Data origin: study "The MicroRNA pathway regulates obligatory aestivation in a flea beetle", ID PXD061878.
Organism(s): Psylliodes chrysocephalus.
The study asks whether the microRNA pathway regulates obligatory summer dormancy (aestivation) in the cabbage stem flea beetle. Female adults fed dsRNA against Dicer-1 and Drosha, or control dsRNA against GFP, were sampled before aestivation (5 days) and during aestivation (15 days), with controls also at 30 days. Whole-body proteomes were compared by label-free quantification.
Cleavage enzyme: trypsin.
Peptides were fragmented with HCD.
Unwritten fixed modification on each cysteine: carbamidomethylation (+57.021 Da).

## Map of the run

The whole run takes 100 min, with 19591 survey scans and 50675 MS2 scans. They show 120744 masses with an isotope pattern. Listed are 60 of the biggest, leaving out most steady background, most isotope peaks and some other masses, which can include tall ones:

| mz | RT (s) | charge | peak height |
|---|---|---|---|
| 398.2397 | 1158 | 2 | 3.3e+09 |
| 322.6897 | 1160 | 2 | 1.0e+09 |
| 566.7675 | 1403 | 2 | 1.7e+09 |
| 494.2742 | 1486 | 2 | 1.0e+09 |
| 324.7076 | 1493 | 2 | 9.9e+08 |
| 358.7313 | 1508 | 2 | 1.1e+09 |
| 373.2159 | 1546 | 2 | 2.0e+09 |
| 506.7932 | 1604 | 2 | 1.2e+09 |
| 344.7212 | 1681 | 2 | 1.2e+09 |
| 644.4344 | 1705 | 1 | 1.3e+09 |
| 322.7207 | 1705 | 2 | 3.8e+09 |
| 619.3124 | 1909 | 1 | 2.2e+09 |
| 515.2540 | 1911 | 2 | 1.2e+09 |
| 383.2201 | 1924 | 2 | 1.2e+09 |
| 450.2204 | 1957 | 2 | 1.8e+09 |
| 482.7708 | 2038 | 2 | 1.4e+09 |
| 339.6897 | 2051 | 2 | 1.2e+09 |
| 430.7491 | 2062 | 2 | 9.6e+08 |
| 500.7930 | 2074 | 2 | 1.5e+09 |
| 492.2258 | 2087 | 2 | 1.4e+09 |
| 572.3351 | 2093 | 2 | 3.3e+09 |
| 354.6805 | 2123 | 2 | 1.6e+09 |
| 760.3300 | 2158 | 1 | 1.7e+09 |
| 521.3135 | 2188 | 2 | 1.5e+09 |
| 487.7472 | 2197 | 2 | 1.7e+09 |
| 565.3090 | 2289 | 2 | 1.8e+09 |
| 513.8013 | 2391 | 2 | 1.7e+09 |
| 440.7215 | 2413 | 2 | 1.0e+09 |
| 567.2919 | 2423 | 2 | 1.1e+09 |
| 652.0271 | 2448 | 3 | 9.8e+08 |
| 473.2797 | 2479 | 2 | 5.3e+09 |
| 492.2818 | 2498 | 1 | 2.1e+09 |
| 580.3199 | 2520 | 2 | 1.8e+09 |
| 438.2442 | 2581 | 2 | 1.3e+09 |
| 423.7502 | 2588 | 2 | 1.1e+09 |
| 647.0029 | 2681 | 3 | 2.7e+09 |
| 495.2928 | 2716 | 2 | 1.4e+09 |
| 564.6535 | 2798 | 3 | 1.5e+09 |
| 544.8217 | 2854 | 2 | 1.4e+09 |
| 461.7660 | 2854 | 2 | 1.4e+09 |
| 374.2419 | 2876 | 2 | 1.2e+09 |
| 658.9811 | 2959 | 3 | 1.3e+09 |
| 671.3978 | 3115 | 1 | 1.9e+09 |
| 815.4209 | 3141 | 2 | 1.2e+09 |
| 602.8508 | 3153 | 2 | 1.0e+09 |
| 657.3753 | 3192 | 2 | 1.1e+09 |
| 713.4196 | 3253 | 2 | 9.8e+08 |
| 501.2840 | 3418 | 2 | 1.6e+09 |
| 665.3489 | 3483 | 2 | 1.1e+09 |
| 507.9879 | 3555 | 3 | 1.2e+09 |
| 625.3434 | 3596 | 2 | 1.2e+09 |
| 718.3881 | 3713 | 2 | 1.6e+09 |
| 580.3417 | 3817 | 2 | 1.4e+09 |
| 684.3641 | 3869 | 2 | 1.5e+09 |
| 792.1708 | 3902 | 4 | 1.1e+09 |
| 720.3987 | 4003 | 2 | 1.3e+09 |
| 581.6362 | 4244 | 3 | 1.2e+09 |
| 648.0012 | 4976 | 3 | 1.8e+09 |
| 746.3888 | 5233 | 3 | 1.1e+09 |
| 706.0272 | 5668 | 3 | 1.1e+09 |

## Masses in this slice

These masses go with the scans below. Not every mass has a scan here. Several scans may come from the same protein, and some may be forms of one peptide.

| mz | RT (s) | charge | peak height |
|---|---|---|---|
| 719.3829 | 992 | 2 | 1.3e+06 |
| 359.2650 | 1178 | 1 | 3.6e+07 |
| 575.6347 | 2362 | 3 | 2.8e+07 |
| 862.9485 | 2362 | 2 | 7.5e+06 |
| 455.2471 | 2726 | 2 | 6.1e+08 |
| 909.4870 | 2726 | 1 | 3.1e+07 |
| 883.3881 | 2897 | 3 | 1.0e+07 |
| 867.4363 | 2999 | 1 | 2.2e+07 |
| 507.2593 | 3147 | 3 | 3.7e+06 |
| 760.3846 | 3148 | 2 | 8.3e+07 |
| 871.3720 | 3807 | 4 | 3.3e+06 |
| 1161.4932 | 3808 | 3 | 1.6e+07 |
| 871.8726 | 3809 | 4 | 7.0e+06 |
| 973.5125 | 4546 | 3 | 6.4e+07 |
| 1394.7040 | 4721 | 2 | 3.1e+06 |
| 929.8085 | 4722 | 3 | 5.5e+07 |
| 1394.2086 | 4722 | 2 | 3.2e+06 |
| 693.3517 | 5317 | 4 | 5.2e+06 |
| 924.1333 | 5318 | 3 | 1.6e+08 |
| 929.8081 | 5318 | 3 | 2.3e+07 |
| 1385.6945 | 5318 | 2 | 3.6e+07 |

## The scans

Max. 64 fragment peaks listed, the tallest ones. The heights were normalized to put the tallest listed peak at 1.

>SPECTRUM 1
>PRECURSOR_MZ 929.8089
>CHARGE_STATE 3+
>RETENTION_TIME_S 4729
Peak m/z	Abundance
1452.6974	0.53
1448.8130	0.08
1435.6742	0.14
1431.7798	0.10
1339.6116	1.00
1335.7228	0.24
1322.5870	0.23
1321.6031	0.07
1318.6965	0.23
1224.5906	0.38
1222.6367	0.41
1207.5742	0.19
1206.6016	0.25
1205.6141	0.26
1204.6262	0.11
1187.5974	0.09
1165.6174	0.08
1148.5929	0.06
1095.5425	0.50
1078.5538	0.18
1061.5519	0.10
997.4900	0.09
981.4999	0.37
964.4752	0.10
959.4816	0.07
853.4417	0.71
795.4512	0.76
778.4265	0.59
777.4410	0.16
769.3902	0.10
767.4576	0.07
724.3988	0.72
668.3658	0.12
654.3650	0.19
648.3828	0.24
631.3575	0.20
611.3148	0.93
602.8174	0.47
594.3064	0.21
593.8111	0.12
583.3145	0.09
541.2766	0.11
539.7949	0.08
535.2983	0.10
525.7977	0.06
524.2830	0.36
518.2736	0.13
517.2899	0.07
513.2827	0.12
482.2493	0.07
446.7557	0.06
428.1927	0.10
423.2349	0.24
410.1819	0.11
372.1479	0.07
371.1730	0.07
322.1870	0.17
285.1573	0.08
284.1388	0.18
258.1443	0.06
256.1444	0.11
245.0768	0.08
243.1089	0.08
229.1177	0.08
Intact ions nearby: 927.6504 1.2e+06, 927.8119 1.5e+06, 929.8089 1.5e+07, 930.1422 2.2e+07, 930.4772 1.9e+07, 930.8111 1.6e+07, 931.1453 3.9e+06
Leading candidate: QGVLHLFPWSGIIDENQELSTTFR [99%]
Source protein: Proline dehydrogenase (PSYICH_LOCUS14308, A0A9P0D8L2)
Peak annotations: [(229.1177, "int. ID"), (243.1089, "int. NQ"), (245.0768, "int. DE"), (256.1444, "int. PW-CO"), (258.1443, "int. SGI"), (284.1388, "int. PW"), (285.1573, "b3"), (322.1870, "y2"), (371.1730, "int. PWS"), (423.2349, "y3"), (428.1927, "int. PWSG"), (446.7557, "b8++"), (482.2493, "y8-H2O++"), (517.2899, "b5-H2O"), (518.2736, "b5-NH3"), (524.2830, "y4"), (535.2983, "b5"), (539.7949, "b9++"), (541.2766, "int. PWSGI"), (583.3145, "b10++"), (602.8174, "b11-H2O++"), (611.3148, "y5"), (631.3575, "b6-NH3"), (648.3828, "b6"), (654.3650, "int. PWSGII"), (668.3658, "b12++"), (724.3988, "y6"), (767.4576, "a7"), (777.4410, "b7-H2O"), (778.4265, "b7-NH3"), (795.4512, "b7"), (853.4417, "y7"), (959.4816, "b17-NH3++"), (964.4752, "y8-NH3"), (981.4999, "y8"), (1061.5519, "b9-NH3"), (1095.5425, "y9"), (1148.5929, "b10-NH3"), (1165.6174, "b10"), (1204.6262, "b11-H2O"), (1205.6141, "b11-NH3"), (1222.6367, "b11"), (1224.5906, "y10"), (1318.6965, "b12-NH3"), (1321.6031, "y11-H2O"), (1322.5870, "y11-NH3"), (1335.7228, "b12"), (1339.6116, "y11"), (1431.7798, "b13-NH3"), (1435.6742, "y12-NH3"), (1448.8130, "b13"), (1452.6974, "y12")]

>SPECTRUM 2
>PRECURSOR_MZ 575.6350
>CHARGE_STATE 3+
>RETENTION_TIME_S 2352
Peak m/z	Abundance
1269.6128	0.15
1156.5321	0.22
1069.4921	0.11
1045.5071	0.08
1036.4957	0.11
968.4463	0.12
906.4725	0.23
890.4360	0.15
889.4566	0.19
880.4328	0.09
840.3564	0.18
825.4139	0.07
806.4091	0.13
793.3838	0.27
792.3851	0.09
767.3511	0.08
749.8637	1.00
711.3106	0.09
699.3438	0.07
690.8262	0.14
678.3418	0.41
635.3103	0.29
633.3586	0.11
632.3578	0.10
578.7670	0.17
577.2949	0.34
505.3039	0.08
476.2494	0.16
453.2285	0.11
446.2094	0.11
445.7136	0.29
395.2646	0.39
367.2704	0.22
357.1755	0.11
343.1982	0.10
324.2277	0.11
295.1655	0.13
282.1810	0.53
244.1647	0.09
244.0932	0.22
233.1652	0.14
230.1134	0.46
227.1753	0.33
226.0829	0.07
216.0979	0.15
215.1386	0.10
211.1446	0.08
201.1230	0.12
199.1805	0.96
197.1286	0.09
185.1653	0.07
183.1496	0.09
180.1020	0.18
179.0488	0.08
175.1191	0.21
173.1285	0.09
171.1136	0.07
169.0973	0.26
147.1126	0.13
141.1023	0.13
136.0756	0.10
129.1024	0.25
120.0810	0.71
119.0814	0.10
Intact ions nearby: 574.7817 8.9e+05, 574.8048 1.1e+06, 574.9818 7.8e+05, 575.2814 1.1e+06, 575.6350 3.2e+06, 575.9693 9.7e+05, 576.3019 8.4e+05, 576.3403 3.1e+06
Leading candidate: LITQLSTKEEEMFR [99%]
Source protein: Proline dehydrogenase (PSYICH_LOCUS14308, A0A9P0D8L2)
Peak annotations: [(120.0810, "immonium F"), (175.1191, "y1"), (199.1805, "a2"), (227.1753, "b2"), (343.1982, "int. ITQ"), (453.2285, "y3"), (578.7670, "y9++"), (635.3103, "y10++"), (690.8262, "y11-NH3++"), (699.3438, "y11++"), (711.3106, "y5"), (749.8637, "y12++"), (806.4091, "y13++"), (840.3564, "y6"), (968.4463, "y7"), (1069.4921, "y8"), (1156.5321, "y9"), (1269.6128, "y10")]

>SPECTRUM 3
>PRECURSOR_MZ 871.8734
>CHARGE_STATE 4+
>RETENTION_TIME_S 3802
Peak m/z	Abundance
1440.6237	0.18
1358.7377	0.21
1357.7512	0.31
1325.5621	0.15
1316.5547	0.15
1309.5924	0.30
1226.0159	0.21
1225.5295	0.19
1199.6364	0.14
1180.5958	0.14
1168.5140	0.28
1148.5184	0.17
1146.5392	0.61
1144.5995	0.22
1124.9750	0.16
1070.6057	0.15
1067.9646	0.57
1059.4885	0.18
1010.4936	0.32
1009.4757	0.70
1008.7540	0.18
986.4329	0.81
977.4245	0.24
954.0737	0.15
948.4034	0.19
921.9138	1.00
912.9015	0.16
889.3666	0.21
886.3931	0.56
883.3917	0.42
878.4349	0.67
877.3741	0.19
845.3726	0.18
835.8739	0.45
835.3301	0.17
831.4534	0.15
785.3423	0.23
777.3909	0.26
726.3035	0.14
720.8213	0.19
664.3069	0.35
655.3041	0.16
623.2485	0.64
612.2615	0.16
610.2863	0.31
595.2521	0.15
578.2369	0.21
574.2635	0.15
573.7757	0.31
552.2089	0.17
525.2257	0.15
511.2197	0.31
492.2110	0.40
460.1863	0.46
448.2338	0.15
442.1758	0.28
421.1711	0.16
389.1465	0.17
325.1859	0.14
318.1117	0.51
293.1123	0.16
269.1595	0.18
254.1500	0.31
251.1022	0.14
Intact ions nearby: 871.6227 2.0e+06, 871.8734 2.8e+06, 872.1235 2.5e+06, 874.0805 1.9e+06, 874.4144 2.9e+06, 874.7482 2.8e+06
Leading candidate: AAAMDYPDPTNSNYEATTEMYHMTLSECLR with an M+2 precursor [95%]
Source protein: Proline dehydrogenase (PSYICH_LOCUS14308, A0A9P0D8L2)
Peak annotations: [(293.1123, "int. YE"), (318.1117, "int. AMD"), (389.1465, "int. AAMD"), (442.1758, "b5-H2O"), (448.2338, "y3"), (460.1863, "b5"), (525.2257, "int. PDPTN"), (573.7757, "y9++"), (595.2521, "a6"), (612.2615, "int. PDPTNS"), (623.2485, "b6"), (655.3041, "y10++"), (664.3069, "y5"), (720.8213, "y11++"), (777.3909, "y6"), (785.3423, "y12++"), (835.3301, "b8"), (835.8739, "y13++"), (877.3741, "y14-H2O++"), (878.4349, "y7"), (883.3917, "y22+++"), (886.3931, "y14++"), (912.9015, "y15-H2O++"), (921.9138, "y15++"), (954.0737, "y24+++"), (977.4245, "y16-H2O++"), (986.4329, "y16++"), (1009.4757, "y8"), (1067.9646, "y17++"), (1124.9750, "y18++"), (1146.5392, "y9"), (1168.5140, "y19++"), (1225.5295, "y20++"), (1309.5924, "y10"), (1440.6237, "y11")]

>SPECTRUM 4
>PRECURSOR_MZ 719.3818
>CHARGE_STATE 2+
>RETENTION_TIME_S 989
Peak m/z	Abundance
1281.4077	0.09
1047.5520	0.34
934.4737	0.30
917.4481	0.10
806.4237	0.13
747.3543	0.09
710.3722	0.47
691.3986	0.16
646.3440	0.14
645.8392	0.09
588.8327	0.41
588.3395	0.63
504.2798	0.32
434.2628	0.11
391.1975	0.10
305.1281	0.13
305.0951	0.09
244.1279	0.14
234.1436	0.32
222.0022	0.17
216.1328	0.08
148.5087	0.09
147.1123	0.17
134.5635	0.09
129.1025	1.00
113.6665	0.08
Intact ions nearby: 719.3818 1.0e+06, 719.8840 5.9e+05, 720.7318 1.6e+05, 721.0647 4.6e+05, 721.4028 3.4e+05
Leading candidate: FDKIQDKESLSK [99%]
Source protein: Proline dehydrogenase (PSYICH_LOCUS14308, A0A9P0D8L2)
Peak annotations: [(129.1025, "y1-H2O"), (147.1123, "y1"), (216.1328, "y2-H2O"), (234.1436, "y2"), (244.1279, "int. DK"), (391.1975, "b3"), (434.2628, "y4"), (504.2798, "b4"), (588.3395, "y10++"), (645.8392, "y11++"), (691.3986, "y6"), (710.3722, "precursor-H2O++"), (747.3543, "b6"), (806.4237, "y7"), (917.4481, "y8-NH3"), (934.4737, "y8"), (1047.5520, "y9")]

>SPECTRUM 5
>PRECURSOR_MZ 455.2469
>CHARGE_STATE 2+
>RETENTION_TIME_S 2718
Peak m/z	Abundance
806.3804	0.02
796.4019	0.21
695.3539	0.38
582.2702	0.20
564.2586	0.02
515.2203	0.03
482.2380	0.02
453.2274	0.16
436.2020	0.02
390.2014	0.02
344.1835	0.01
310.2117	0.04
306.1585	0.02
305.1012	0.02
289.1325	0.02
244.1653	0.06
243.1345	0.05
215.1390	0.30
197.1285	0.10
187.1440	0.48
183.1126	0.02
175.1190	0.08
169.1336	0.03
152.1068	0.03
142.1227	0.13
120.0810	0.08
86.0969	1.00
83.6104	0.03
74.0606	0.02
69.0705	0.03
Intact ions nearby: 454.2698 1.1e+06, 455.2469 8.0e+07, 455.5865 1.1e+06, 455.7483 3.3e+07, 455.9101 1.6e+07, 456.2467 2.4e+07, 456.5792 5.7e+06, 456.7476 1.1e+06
Leading candidate: ITLEFMR [99%]
Source protein: Proline dehydrogenase (PSYICH_LOCUS14308, A0A9P0D8L2)
Peak annotations: [(74.0606, "immonium T"), (86.0969, "immonium L/I"), (120.0810, "immonium F"), (175.1190, "y1"), (187.1440, "a2"), (197.1285, "b2-H2O"), (215.1390, "b2"), (243.1345, "int. LE"), (289.1325, "y2-NH3"), (306.1585, "y2"), (310.2117, "b3-H2O"), (344.1835, "int. TLE"), (390.2014, "int. LEF"), (436.2020, "y3-NH3"), (453.2274, "y3"), (564.2586, "y4-H2O"), (582.2702, "y4"), (695.3539, "y5"), (796.4019, "y6")]

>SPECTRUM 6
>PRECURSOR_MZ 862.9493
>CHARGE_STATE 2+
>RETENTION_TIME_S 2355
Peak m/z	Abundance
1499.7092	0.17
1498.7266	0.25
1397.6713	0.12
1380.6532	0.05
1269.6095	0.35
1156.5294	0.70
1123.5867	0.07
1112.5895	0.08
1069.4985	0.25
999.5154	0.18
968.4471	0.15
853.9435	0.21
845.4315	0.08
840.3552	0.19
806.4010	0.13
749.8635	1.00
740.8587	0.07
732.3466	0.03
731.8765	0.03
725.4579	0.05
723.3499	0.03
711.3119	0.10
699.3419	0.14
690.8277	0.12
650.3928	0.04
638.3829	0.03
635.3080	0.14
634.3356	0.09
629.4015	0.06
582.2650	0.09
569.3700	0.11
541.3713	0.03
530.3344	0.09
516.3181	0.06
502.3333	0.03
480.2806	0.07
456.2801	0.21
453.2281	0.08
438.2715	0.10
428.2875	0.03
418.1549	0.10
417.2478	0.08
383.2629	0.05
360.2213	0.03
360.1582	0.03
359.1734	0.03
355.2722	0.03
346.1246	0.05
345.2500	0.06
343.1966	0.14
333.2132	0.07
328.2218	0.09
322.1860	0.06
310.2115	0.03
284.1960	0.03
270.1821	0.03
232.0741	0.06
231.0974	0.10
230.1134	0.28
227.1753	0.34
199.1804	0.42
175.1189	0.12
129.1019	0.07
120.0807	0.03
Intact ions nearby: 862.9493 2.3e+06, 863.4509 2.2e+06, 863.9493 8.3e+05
The same neutral mass as scan 2, in a different charge state and at about the same time. The peaks in common include that scan's y7, y8, y9, y10, y10++, y11++, y12++ and y13++.
Leading candidate: LITQLSTKEEEMFR [99%]
Source protein: Proline dehydrogenase (PSYICH_LOCUS14308, A0A9P0D8L2)
Peak annotations: [(120.0807, "immonium F"), (175.1189, "y1"), (199.1804, "a2"), (227.1753, "b2"), (230.1134, "int. TQ"), (310.2115, "b3-H2O"), (322.1860, "y2"), (328.2218, "b3"), (343.1966, "int. ITQ"), (428.2875, "a4"), (438.2715, "b4-H2O"), (453.2281, "y3"), (456.2801, "b4"), (541.3713, "a5"), (569.3700, "b5"), (582.2650, "y4"), (635.3080, "y10++"), (638.3829, "b6-H2O"), (690.8277, "y11-NH3++"), (699.3419, "y11++"), (711.3119, "y5"), (740.8587, "y12-H2O++"), (749.8635, "y12++"), (806.4010, "y13++"), (840.3552, "y6"), (853.9435, "precursor-H2O++"), (968.4471, "y7"), (1069.4985, "y8"), (1156.5294, "y9"), (1269.6095, "y10"), (1380.6532, "y11-NH3"), (1397.6713, "y11"), (1498.7266, "y12")]

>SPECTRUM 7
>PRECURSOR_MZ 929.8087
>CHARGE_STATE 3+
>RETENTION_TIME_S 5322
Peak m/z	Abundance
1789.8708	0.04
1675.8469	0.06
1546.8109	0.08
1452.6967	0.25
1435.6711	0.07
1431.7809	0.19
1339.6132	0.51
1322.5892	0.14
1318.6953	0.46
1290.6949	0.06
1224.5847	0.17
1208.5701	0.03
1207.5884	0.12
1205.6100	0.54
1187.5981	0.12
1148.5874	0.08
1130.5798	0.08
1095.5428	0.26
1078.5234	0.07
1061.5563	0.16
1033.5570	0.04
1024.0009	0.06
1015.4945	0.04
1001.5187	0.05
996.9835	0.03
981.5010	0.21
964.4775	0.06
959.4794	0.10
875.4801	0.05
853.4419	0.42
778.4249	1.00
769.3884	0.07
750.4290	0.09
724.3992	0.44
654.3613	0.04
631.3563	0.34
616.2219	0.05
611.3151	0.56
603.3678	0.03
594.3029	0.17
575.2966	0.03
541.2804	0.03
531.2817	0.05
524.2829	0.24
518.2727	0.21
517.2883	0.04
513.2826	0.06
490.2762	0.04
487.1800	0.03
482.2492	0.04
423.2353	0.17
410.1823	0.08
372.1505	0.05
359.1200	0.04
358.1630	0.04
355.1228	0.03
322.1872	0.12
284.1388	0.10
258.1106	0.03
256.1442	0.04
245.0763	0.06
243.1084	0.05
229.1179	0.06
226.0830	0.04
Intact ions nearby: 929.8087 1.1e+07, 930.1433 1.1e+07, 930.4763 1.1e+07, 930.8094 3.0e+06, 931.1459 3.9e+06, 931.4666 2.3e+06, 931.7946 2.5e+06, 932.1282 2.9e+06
Same precursor as scan 1, but 10 min later. Recurring here: that scan's y5, y6, y7, y8, y9, y10, y11 and y12.
Leading candidate: QGVLHLFPWSGIIDENQELSTTFR [99%]
Source protein: Proline dehydrogenase (PSYICH_LOCUS14308, A0A9P0D8L2)
Peak annotations: [(229.1179, "int. ID"), (243.1084, "int. NQ"), (245.0763, "int. DE"), (256.1442, "int. PW-CO"), (258.1106, "int. QE"), (284.1388, "int. PW"), (322.1872, "y2"), (358.1630, "int. IDE"), (359.1200, "int. DEN"), (372.1505, "int. ENQ"), (423.2353, "y3"), (482.2492, "y8-H2O++"), (487.1800, "int. DENQ"), (517.2883, "b5-H2O"), (518.2727, "b5-NH3"), (524.2829, "y4"), (531.2817, "b9-NH3++"), (541.2804, "int. PWSGI"), (611.3151, "y5"), (631.3563, "b6-NH3"), (654.3613, "int. PWSGII"), (724.3992, "y6"), (778.4249, "b7-NH3"), (853.4419, "y7"), (875.4801, "b8-NH3"), (959.4794, "b17-NH3++"), (964.4775, "y8-NH3"), (981.5010, "y8"), (996.9835, "y17++"), (1024.0009, "b18-NH3++"), (1061.5563, "b9-NH3"), (1078.5234, "y9-NH3"), (1095.5428, "y9"), (1148.5874, "b10-NH3"), (1205.6100, "b11-NH3"), (1224.5847, "y10"), (1318.6953, "b12-NH3"), (1322.5892, "y11-NH3"), (1339.6132, "y11"), (1431.7809, "b13-NH3"), (1435.6711, "y12-NH3"), (1452.6967, "y12"), (1546.8109, "b14-NH3"), (1675.8469, "b15-NH3")]

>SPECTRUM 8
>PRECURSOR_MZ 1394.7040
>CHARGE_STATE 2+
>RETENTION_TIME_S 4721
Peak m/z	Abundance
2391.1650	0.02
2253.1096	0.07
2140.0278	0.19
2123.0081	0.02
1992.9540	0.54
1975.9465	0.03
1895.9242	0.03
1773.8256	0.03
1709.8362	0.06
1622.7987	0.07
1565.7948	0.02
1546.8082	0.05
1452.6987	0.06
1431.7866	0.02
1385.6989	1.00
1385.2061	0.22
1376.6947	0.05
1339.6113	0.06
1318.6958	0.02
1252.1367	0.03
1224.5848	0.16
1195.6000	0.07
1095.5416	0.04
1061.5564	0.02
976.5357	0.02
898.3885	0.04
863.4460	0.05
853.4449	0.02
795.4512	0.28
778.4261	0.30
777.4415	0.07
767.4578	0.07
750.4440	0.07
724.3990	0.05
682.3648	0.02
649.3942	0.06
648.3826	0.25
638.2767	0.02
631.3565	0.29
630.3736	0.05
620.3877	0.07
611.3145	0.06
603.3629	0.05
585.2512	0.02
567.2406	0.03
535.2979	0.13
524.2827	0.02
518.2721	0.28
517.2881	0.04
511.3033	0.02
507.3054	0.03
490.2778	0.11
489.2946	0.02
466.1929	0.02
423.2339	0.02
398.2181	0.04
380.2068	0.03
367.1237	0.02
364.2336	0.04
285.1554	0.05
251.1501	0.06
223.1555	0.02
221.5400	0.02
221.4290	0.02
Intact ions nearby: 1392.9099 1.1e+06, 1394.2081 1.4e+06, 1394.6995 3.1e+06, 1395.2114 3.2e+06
Leading candidate: QGVLHLFPWSGIIDENQELSTTFR with an M+1 precursor [99%]
Source protein: Proline dehydrogenase (PSYICH_LOCUS14308, A0A9P0D8L2)
Peak annotations: [(223.1555, "int. LH-CO"), (251.1501, "int. LH"), (285.1554, "b3"), (364.2336, "int. LHL"), (398.2181, "int. HLF"), (423.2339, "y3"), (507.3054, "a5"), (511.3033, "int. LHLF"), (517.2881, "b5-H2O"), (518.2721, "b5-NH3"), (524.2827, "y4"), (535.2979, "b5"), (611.3145, "y5"), (620.3877, "a6"), (630.3736, "b6-H2O"), (631.3565, "b6-NH3"), (648.3826, "b6"), (724.3990, "y6"), (767.4578, "a7"), (777.4415, "b7-H2O"), (778.4261, "b7-NH3"), (795.4512, "b7"), (853.4449, "y7"), (1061.5564, "b9-NH3"), (1095.5416, "y9"), (1195.6000, "y20++"), (1224.5848, "y10"), (1252.1367, "y21++"), (1318.6958, "b12-NH3"), (1339.6113, "y11"), (1385.2061, "precursor-H2O++"), (1385.6989, "precursor-NH3++"), (1431.7866, "b13-NH3"), (1452.6987, "y12"), (1546.8082, "b14-NH3"), (1565.7948, "y13"), (1622.7987, "y14"), (1709.8362, "y15"), (1895.9242, "y16"), (1975.9465, "y17-NH3"), (1992.9540, "y17"), (2123.0081, "y18-NH3"), (2140.0278, "y18"), (2253.1096, "y19")]

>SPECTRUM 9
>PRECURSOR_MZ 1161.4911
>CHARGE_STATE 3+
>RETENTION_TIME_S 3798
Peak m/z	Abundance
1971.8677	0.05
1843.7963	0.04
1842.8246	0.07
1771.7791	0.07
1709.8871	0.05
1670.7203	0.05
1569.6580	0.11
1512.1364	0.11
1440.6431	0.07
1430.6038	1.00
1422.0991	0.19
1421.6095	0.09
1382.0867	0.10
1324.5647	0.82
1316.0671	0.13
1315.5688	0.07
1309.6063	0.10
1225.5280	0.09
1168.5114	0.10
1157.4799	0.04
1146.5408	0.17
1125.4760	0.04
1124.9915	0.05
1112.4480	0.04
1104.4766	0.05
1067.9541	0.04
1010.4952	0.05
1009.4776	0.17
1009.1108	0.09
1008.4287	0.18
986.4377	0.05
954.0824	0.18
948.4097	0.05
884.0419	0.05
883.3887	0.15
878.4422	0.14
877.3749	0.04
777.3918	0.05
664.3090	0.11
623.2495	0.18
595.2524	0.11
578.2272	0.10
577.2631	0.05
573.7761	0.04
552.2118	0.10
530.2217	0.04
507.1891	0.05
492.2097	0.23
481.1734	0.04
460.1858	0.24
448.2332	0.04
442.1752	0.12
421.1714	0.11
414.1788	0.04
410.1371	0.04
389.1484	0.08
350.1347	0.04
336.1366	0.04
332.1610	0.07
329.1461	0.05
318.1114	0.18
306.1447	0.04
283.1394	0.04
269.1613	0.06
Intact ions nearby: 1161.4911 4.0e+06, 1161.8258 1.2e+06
Leading candidate: AAAMDYPDPTNSNYEATTEMYHMTLSECLR [99%]
Source protein: Proline dehydrogenase (PSYICH_LOCUS14308, A0A9P0D8L2)
Peak annotations: [(318.1114, "int. AMD"), (389.1484, "int. AAMD"), (410.1371, "int. MDY"), (442.1752, "b5-H2O"), (448.2332, "y3"), (460.1858, "b5"), (481.1734, "int. AMDY"), (507.1891, "int. MDYP"), (573.7761, "y9++"), (595.2524, "a6"), (623.2495, "b6"), (664.3090, "y5"), (777.3918, "y6"), (877.3749, "y14-H2O++"), (878.4422, "y7"), (986.4377, "y16++"), (1009.4776, "y8"), (1067.9541, "y17++"), (1124.9915, "y18++"), (1146.5408, "y9"), (1168.5114, "y19++"), (1225.5280, "y20++"), (1309.6063, "y10"), (1315.5688, "y22-H2O++"), (1316.0671, "y22-NH3++"), (1324.5647, "y22++"), (1382.0867, "y23++"), (1421.6095, "y24-H2O++"), (1422.0991, "y24-NH3++"), (1430.6038, "y24++"), (1440.6431, "y11"), (1512.1364, "y25++"), (1569.6580, "y12"), (1670.7203, "y13"), (1771.7791, "y14"), (1842.8246, "y15"), (1971.8677, "y16")]

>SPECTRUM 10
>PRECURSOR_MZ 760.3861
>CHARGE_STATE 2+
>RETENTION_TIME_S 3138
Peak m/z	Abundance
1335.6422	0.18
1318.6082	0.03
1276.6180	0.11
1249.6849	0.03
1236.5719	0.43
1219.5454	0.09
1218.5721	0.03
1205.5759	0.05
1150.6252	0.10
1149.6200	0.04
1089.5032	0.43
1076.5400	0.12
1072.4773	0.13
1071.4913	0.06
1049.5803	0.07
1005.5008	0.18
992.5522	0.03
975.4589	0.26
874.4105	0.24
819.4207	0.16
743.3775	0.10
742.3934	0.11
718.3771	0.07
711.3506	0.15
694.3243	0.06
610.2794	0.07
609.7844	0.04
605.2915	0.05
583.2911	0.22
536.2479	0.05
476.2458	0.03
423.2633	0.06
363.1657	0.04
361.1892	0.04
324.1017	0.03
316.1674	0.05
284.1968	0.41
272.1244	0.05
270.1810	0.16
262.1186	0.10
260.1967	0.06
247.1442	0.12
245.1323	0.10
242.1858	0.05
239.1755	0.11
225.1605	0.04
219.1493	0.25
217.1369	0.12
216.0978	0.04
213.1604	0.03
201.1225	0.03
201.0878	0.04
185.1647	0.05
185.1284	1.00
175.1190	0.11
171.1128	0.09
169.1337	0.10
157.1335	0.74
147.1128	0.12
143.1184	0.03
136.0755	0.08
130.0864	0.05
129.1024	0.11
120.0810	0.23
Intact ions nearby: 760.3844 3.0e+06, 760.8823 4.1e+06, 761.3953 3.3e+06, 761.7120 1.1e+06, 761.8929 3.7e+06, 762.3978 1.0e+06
Leading candidate: AIVFNTYQCYLK [99%]
Source protein: Proline dehydrogenase (PSYICH_LOCUS14308, A0A9P0D8L2)
Peak annotations: [(120.0810, "immonium F"), (129.1024, "y1-H2O"), (130.0864, "y1-NH3"), (136.0755, "immonium Y"), (147.1128, "y1"), (157.1335, "a2"), (185.1284, "b2"), (185.1647, "int. IV-CO"), (213.1604, "int. IV"), (216.0978, "int. NT"), (219.1493, "int. VF-CO"), (242.1858, "y2-H2O"), (247.1442, "int. VF"), (260.1967, "y2"), (262.1186, "int. FN"), (284.1968, "b3"), (324.1017, "int. CY"), (361.1892, "int. VFN"), (363.1657, "int. FNT"), (423.2633, "y3"), (536.2479, "y8-H2O++"), (583.2911, "y4"), (609.7844, "y9-H2O++"), (610.2794, "y9-NH3++"), (694.3243, "y5-NH3"), (711.3506, "y5"), (874.4105, "y6"), (975.4589, "y7"), (1071.4913, "y8-H2O"), (1072.4773, "y8-NH3"), (1089.5032, "y8"), (1218.5721, "y9-H2O"), (1219.5454, "y9-NH3"), (1236.5719, "y9"), (1318.6082, "y10-NH3"), (1335.6422, "y10")]
Apparently also in the isolation window: LMAEAWTLEATER (2+, m/z 760.87): y1 175.1190, b2 245.1323, b3 316.1674, y4 476.2458, y5 605.2915, y6 718.3771, y7 819.4207, y8 1005.5008, y9 1076.5400, y10 1205.5759, y11 1276.6180

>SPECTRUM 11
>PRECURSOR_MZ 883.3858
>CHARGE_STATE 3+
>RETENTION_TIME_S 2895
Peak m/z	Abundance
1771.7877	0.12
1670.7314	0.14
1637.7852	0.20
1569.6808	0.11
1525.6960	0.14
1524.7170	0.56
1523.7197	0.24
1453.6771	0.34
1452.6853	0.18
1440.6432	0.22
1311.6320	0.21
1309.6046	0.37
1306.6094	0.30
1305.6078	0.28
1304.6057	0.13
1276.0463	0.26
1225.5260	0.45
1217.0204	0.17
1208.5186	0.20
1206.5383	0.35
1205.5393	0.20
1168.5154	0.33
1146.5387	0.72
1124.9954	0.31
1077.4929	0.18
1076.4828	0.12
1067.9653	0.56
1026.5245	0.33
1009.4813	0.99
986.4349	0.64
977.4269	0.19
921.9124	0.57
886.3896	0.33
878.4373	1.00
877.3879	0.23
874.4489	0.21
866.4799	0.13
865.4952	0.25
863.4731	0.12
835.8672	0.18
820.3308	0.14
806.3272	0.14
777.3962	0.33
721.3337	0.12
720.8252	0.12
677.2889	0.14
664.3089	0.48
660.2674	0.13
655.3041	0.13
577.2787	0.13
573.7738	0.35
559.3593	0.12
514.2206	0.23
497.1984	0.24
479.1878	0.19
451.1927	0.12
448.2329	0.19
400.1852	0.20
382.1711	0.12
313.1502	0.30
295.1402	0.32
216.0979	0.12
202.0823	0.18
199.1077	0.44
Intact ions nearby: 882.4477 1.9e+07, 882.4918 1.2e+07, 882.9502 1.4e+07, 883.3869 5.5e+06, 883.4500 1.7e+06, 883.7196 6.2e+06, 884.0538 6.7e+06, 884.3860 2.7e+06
Relative to scan 9, the neutral mass is about 834.32 Da lighter. The peaks in common include scan 9's y12, y13, y14, y16++, y17++, y18++, y19++ and y20++.
Leading candidate: PTNSNYEATTEMYHMTLSECLR [99%]
Source protein: Proline dehydrogenase (PSYICH_LOCUS14308, A0A9P0D8L2)
Peak annotations: [(199.1077, "b2"), (202.0823, "int. NS"), (216.0979, "int. TN"), (295.1402, "b3-H2O"), (313.1502, "b3"), (382.1711, "b4-H2O"), (400.1852, "b4"), (448.2329, "y3"), (479.1878, "int. NSNY"), (497.1984, "b5-NH3"), (514.2206, "b5"), (573.7738, "y9++"), (577.2787, "y4"), (655.3041, "y10++"), (660.2674, "b6-NH3"), (664.3089, "y5"), (677.2889, "b6"), (720.8252, "y11++"), (777.3962, "y6"), (806.3272, "b7"), (820.3308, "b14++"), (835.8672, "y13++"), (877.3879, "precursor-H2O+++"), (878.4373, "y7"), (886.3896, "y14++"), (921.9124, "y15++"), (977.4269, "y16-H2O++"), (986.4349, "y16++"), (1009.4813, "y8"), (1067.9653, "y17++"), (1124.9954, "y18++"), (1146.5387, "y9"), (1168.5154, "y19++"), (1208.5186, "b11"), (1217.0204, "y20-NH3++"), (1225.5260, "y20++"), (1276.0463, "y21++"), (1309.6046, "y10"), (1440.6432, "y11"), (1569.6808, "y12"), (1670.7314, "y13"), (1771.7877, "y14")]

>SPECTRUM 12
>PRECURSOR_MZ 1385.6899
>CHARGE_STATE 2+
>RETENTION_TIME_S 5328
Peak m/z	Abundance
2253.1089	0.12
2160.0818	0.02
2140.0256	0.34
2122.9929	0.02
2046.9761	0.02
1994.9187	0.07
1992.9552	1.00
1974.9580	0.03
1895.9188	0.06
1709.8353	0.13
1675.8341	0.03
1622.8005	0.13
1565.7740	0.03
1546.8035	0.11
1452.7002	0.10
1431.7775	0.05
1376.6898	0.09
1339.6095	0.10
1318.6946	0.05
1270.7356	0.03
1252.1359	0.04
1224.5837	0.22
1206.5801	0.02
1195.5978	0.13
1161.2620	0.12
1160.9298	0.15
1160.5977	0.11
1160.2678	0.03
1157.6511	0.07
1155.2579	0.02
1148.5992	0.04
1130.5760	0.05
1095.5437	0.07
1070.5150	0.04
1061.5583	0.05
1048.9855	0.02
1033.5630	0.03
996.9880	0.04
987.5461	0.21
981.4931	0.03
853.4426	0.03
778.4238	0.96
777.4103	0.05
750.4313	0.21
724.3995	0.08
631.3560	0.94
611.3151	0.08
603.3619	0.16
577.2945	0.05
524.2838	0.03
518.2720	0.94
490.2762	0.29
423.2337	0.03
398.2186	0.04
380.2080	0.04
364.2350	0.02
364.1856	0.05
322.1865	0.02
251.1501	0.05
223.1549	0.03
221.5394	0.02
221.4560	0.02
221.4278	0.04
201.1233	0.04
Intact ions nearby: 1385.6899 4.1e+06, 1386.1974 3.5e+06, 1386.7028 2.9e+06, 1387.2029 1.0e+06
Against scan 7, the neutral mass is about 17.04 Da lighter. Recurring here: scan 7's y6, y7, y8, y9, y10, y11, y12 and y17++.
Leading candidate: (-17.03)-QGVLHLFPWSGIIDENQELSTTFR [99%]
Source protein: Proline dehydrogenase (PSYICH_LOCUS14308, A0A9P0D8L2)
Peak annotations: [(201.1233, "int. LS"), (223.1549, "int. LH-CO"), (251.1501, "int. LH"), (322.1865, "y2"), (364.1856, "b4-NH3"), (364.2350, "int. LHL"), (398.2186, "int. HLF"), (423.2337, "y3"), (490.2762, "a5"), (518.2720, "b5"), (524.2838, "y4"), (603.3619, "a6"), (611.3151, "y5"), (631.3560, "b6"), (724.3995, "y6"), (750.4313, "a7"), (778.4238, "b7"), (853.4426, "y7"), (981.4931, "y8"), (996.9880, "y17++"), (1033.5630, "a9"), (1061.5583, "b9"), (1070.5150, "y18++"), (1095.5437, "y9"), (1130.5760, "b10-H2O"), (1148.5992, "b10"), (1195.5978, "y20++"), (1206.5801, "y10-H2O"), (1224.5837, "y10"), (1252.1359, "y21++"), (1318.6946, "b12"), (1339.6095, "y11"), (1376.6898, "precursor-H2O++"), (1431.7775, "b13"), (1452.7002, "y12"), (1546.8035, "b14"), (1565.7740, "y13"), (1622.8005, "y14"), (1675.8341, "b15"), (1709.8353, "y15"), (1895.9188, "y16"), (1974.9580, "y17-H2O"), (1992.9552, "y17"), (2046.9761, "b18"), (2122.9929, "y18-NH3"), (2140.0256, "y18"), (2160.0818, "b19"), (2253.1089, "y19")]

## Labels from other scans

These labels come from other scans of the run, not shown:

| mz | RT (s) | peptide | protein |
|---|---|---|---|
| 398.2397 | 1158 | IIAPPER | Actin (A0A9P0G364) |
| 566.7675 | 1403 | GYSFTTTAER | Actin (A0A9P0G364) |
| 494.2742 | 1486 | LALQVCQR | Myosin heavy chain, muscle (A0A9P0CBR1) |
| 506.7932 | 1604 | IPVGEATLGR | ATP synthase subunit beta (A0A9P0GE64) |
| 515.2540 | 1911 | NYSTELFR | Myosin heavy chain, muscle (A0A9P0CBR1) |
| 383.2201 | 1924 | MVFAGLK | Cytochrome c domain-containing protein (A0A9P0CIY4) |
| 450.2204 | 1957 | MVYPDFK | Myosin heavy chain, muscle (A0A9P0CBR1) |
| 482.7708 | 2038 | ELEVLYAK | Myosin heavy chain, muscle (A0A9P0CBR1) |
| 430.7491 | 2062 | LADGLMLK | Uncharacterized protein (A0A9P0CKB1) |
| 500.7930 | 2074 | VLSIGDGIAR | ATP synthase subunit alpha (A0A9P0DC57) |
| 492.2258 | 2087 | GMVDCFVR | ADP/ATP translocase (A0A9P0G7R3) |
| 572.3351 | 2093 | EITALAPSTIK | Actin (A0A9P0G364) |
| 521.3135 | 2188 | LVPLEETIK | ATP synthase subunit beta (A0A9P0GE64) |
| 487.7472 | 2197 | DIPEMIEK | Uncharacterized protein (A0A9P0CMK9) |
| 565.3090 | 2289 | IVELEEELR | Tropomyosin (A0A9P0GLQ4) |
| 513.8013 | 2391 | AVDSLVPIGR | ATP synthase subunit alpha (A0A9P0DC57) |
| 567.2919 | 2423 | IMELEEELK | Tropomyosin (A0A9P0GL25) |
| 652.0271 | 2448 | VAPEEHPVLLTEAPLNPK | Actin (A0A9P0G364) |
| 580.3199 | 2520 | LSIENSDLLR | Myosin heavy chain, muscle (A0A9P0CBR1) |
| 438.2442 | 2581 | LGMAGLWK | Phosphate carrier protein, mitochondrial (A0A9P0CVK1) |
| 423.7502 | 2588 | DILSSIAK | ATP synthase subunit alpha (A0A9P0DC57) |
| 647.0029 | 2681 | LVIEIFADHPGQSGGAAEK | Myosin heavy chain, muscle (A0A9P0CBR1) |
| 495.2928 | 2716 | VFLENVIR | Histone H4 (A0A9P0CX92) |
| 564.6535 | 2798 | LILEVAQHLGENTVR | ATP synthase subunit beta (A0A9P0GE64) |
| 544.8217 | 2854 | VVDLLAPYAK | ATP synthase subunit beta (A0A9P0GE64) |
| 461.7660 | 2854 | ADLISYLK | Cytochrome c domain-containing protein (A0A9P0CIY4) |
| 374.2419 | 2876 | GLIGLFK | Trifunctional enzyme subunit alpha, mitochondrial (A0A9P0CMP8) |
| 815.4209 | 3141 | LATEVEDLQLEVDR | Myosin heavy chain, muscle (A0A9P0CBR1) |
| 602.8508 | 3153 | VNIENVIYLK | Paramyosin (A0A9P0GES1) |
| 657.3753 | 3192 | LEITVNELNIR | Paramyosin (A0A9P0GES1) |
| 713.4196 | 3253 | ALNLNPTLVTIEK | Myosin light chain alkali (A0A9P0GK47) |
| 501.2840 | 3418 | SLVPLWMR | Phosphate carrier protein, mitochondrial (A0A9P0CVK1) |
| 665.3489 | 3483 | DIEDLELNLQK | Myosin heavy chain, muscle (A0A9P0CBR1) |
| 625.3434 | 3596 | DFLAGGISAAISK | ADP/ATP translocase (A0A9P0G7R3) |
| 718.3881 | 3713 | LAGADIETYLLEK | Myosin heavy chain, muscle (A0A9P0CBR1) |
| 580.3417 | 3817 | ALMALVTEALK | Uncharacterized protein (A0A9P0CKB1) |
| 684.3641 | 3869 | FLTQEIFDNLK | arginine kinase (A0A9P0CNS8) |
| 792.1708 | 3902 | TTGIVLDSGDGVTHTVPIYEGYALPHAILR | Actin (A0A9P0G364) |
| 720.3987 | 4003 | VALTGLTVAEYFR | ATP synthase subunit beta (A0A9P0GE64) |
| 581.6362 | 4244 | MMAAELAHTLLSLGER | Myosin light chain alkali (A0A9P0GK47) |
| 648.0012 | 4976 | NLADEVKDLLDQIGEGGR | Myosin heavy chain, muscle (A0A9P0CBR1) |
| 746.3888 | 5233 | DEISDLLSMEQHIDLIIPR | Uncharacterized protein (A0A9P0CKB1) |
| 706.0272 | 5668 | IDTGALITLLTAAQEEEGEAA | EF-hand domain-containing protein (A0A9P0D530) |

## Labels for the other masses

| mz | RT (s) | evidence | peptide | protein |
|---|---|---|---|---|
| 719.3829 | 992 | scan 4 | FDKIQDKESLSK | Proline dehydrogenase (A0A9P0D8L2) |
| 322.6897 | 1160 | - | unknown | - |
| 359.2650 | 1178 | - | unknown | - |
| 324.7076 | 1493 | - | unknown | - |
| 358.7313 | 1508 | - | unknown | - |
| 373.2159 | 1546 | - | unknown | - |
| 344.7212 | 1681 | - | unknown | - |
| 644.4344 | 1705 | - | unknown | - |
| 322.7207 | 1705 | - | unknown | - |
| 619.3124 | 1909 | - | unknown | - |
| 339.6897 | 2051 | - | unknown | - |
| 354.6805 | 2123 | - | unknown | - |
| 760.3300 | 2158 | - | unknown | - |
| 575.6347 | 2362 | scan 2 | LITQLSTKEEEMFR | Proline dehydrogenase (A0A9P0D8L2) |
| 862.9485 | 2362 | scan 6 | LITQLSTKEEEMFR | Proline dehydrogenase (A0A9P0D8L2) |
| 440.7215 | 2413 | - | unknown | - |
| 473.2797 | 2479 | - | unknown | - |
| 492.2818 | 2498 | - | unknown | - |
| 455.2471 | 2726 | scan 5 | ITLEFMR | Proline dehydrogenase (A0A9P0D8L2) |
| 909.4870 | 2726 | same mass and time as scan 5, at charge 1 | ITLEFMR | Proline dehydrogenase (A0A9P0D8L2) |
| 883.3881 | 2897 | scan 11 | PTNSNYEATTEMYHMTLSECLR | Proline dehydrogenase (A0A9P0D8L2) |
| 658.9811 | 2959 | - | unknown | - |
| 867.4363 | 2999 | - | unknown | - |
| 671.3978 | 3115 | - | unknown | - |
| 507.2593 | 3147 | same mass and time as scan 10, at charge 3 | AIVFNTYQCYLK | Proline dehydrogenase (A0A9P0D8L2) |
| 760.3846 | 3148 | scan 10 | AIVFNTYQCYLK | Proline dehydrogenase (A0A9P0D8L2) |
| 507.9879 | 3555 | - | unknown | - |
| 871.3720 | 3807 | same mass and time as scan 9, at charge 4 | AAAMDYPDPTNSNYEATTEMYHMTLSECLR | Proline dehydrogenase (A0A9P0D8L2) |
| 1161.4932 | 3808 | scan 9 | AAAMDYPDPTNSNYEATTEMYHMTLSECLR | Proline dehydrogenase (A0A9P0D8L2) |
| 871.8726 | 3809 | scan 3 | AAAMDYPDPTNSNYEATTEMYHMTLSECLR with an M+2 precursor | Proline dehydrogenase (A0A9P0D8L2) |
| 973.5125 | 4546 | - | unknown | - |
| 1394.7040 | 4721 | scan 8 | QGVLHLFPWSGIIDENQELSTTFR with an M+1 precursor | Proline dehydrogenase (A0A9P0D8L2) |
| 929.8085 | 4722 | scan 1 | QGVLHLFPWSGIIDENQELSTTFR | Proline dehydrogenase (A0A9P0D8L2) |
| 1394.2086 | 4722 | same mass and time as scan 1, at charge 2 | QGVLHLFPWSGIIDENQELSTTFR | Proline dehydrogenase (A0A9P0D8L2) |
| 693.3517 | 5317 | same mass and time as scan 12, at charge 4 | (-17.03)-QGVLHLFPWSGIIDENQELSTTFR | Proline dehydrogenase (A0A9P0D8L2) |
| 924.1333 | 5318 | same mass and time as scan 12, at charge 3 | (-17.03)-QGVLHLFPWSGIIDENQELSTTFR | Proline dehydrogenase (A0A9P0D8L2) |
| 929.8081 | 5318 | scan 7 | QGVLHLFPWSGIIDENQELSTTFR | Proline dehydrogenase (A0A9P0D8L2) |
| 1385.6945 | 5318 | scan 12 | (-17.03)-QGVLHLFPWSGIIDENQELSTTFR | Proline dehydrogenase (A0A9P0D8L2) |

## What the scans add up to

- Scans 1, 2, 3, 4, 5, 6, 7, 8, 9, 10, 11 and 12: 7 peptides of Proline dehydrogenase (PSYICH_LOCUS14308, A0A9P0D8L2). These scans cover residues 301-312, 322-345, 357-370, 406-412, 419-430 and 467-496 of its 625 residues.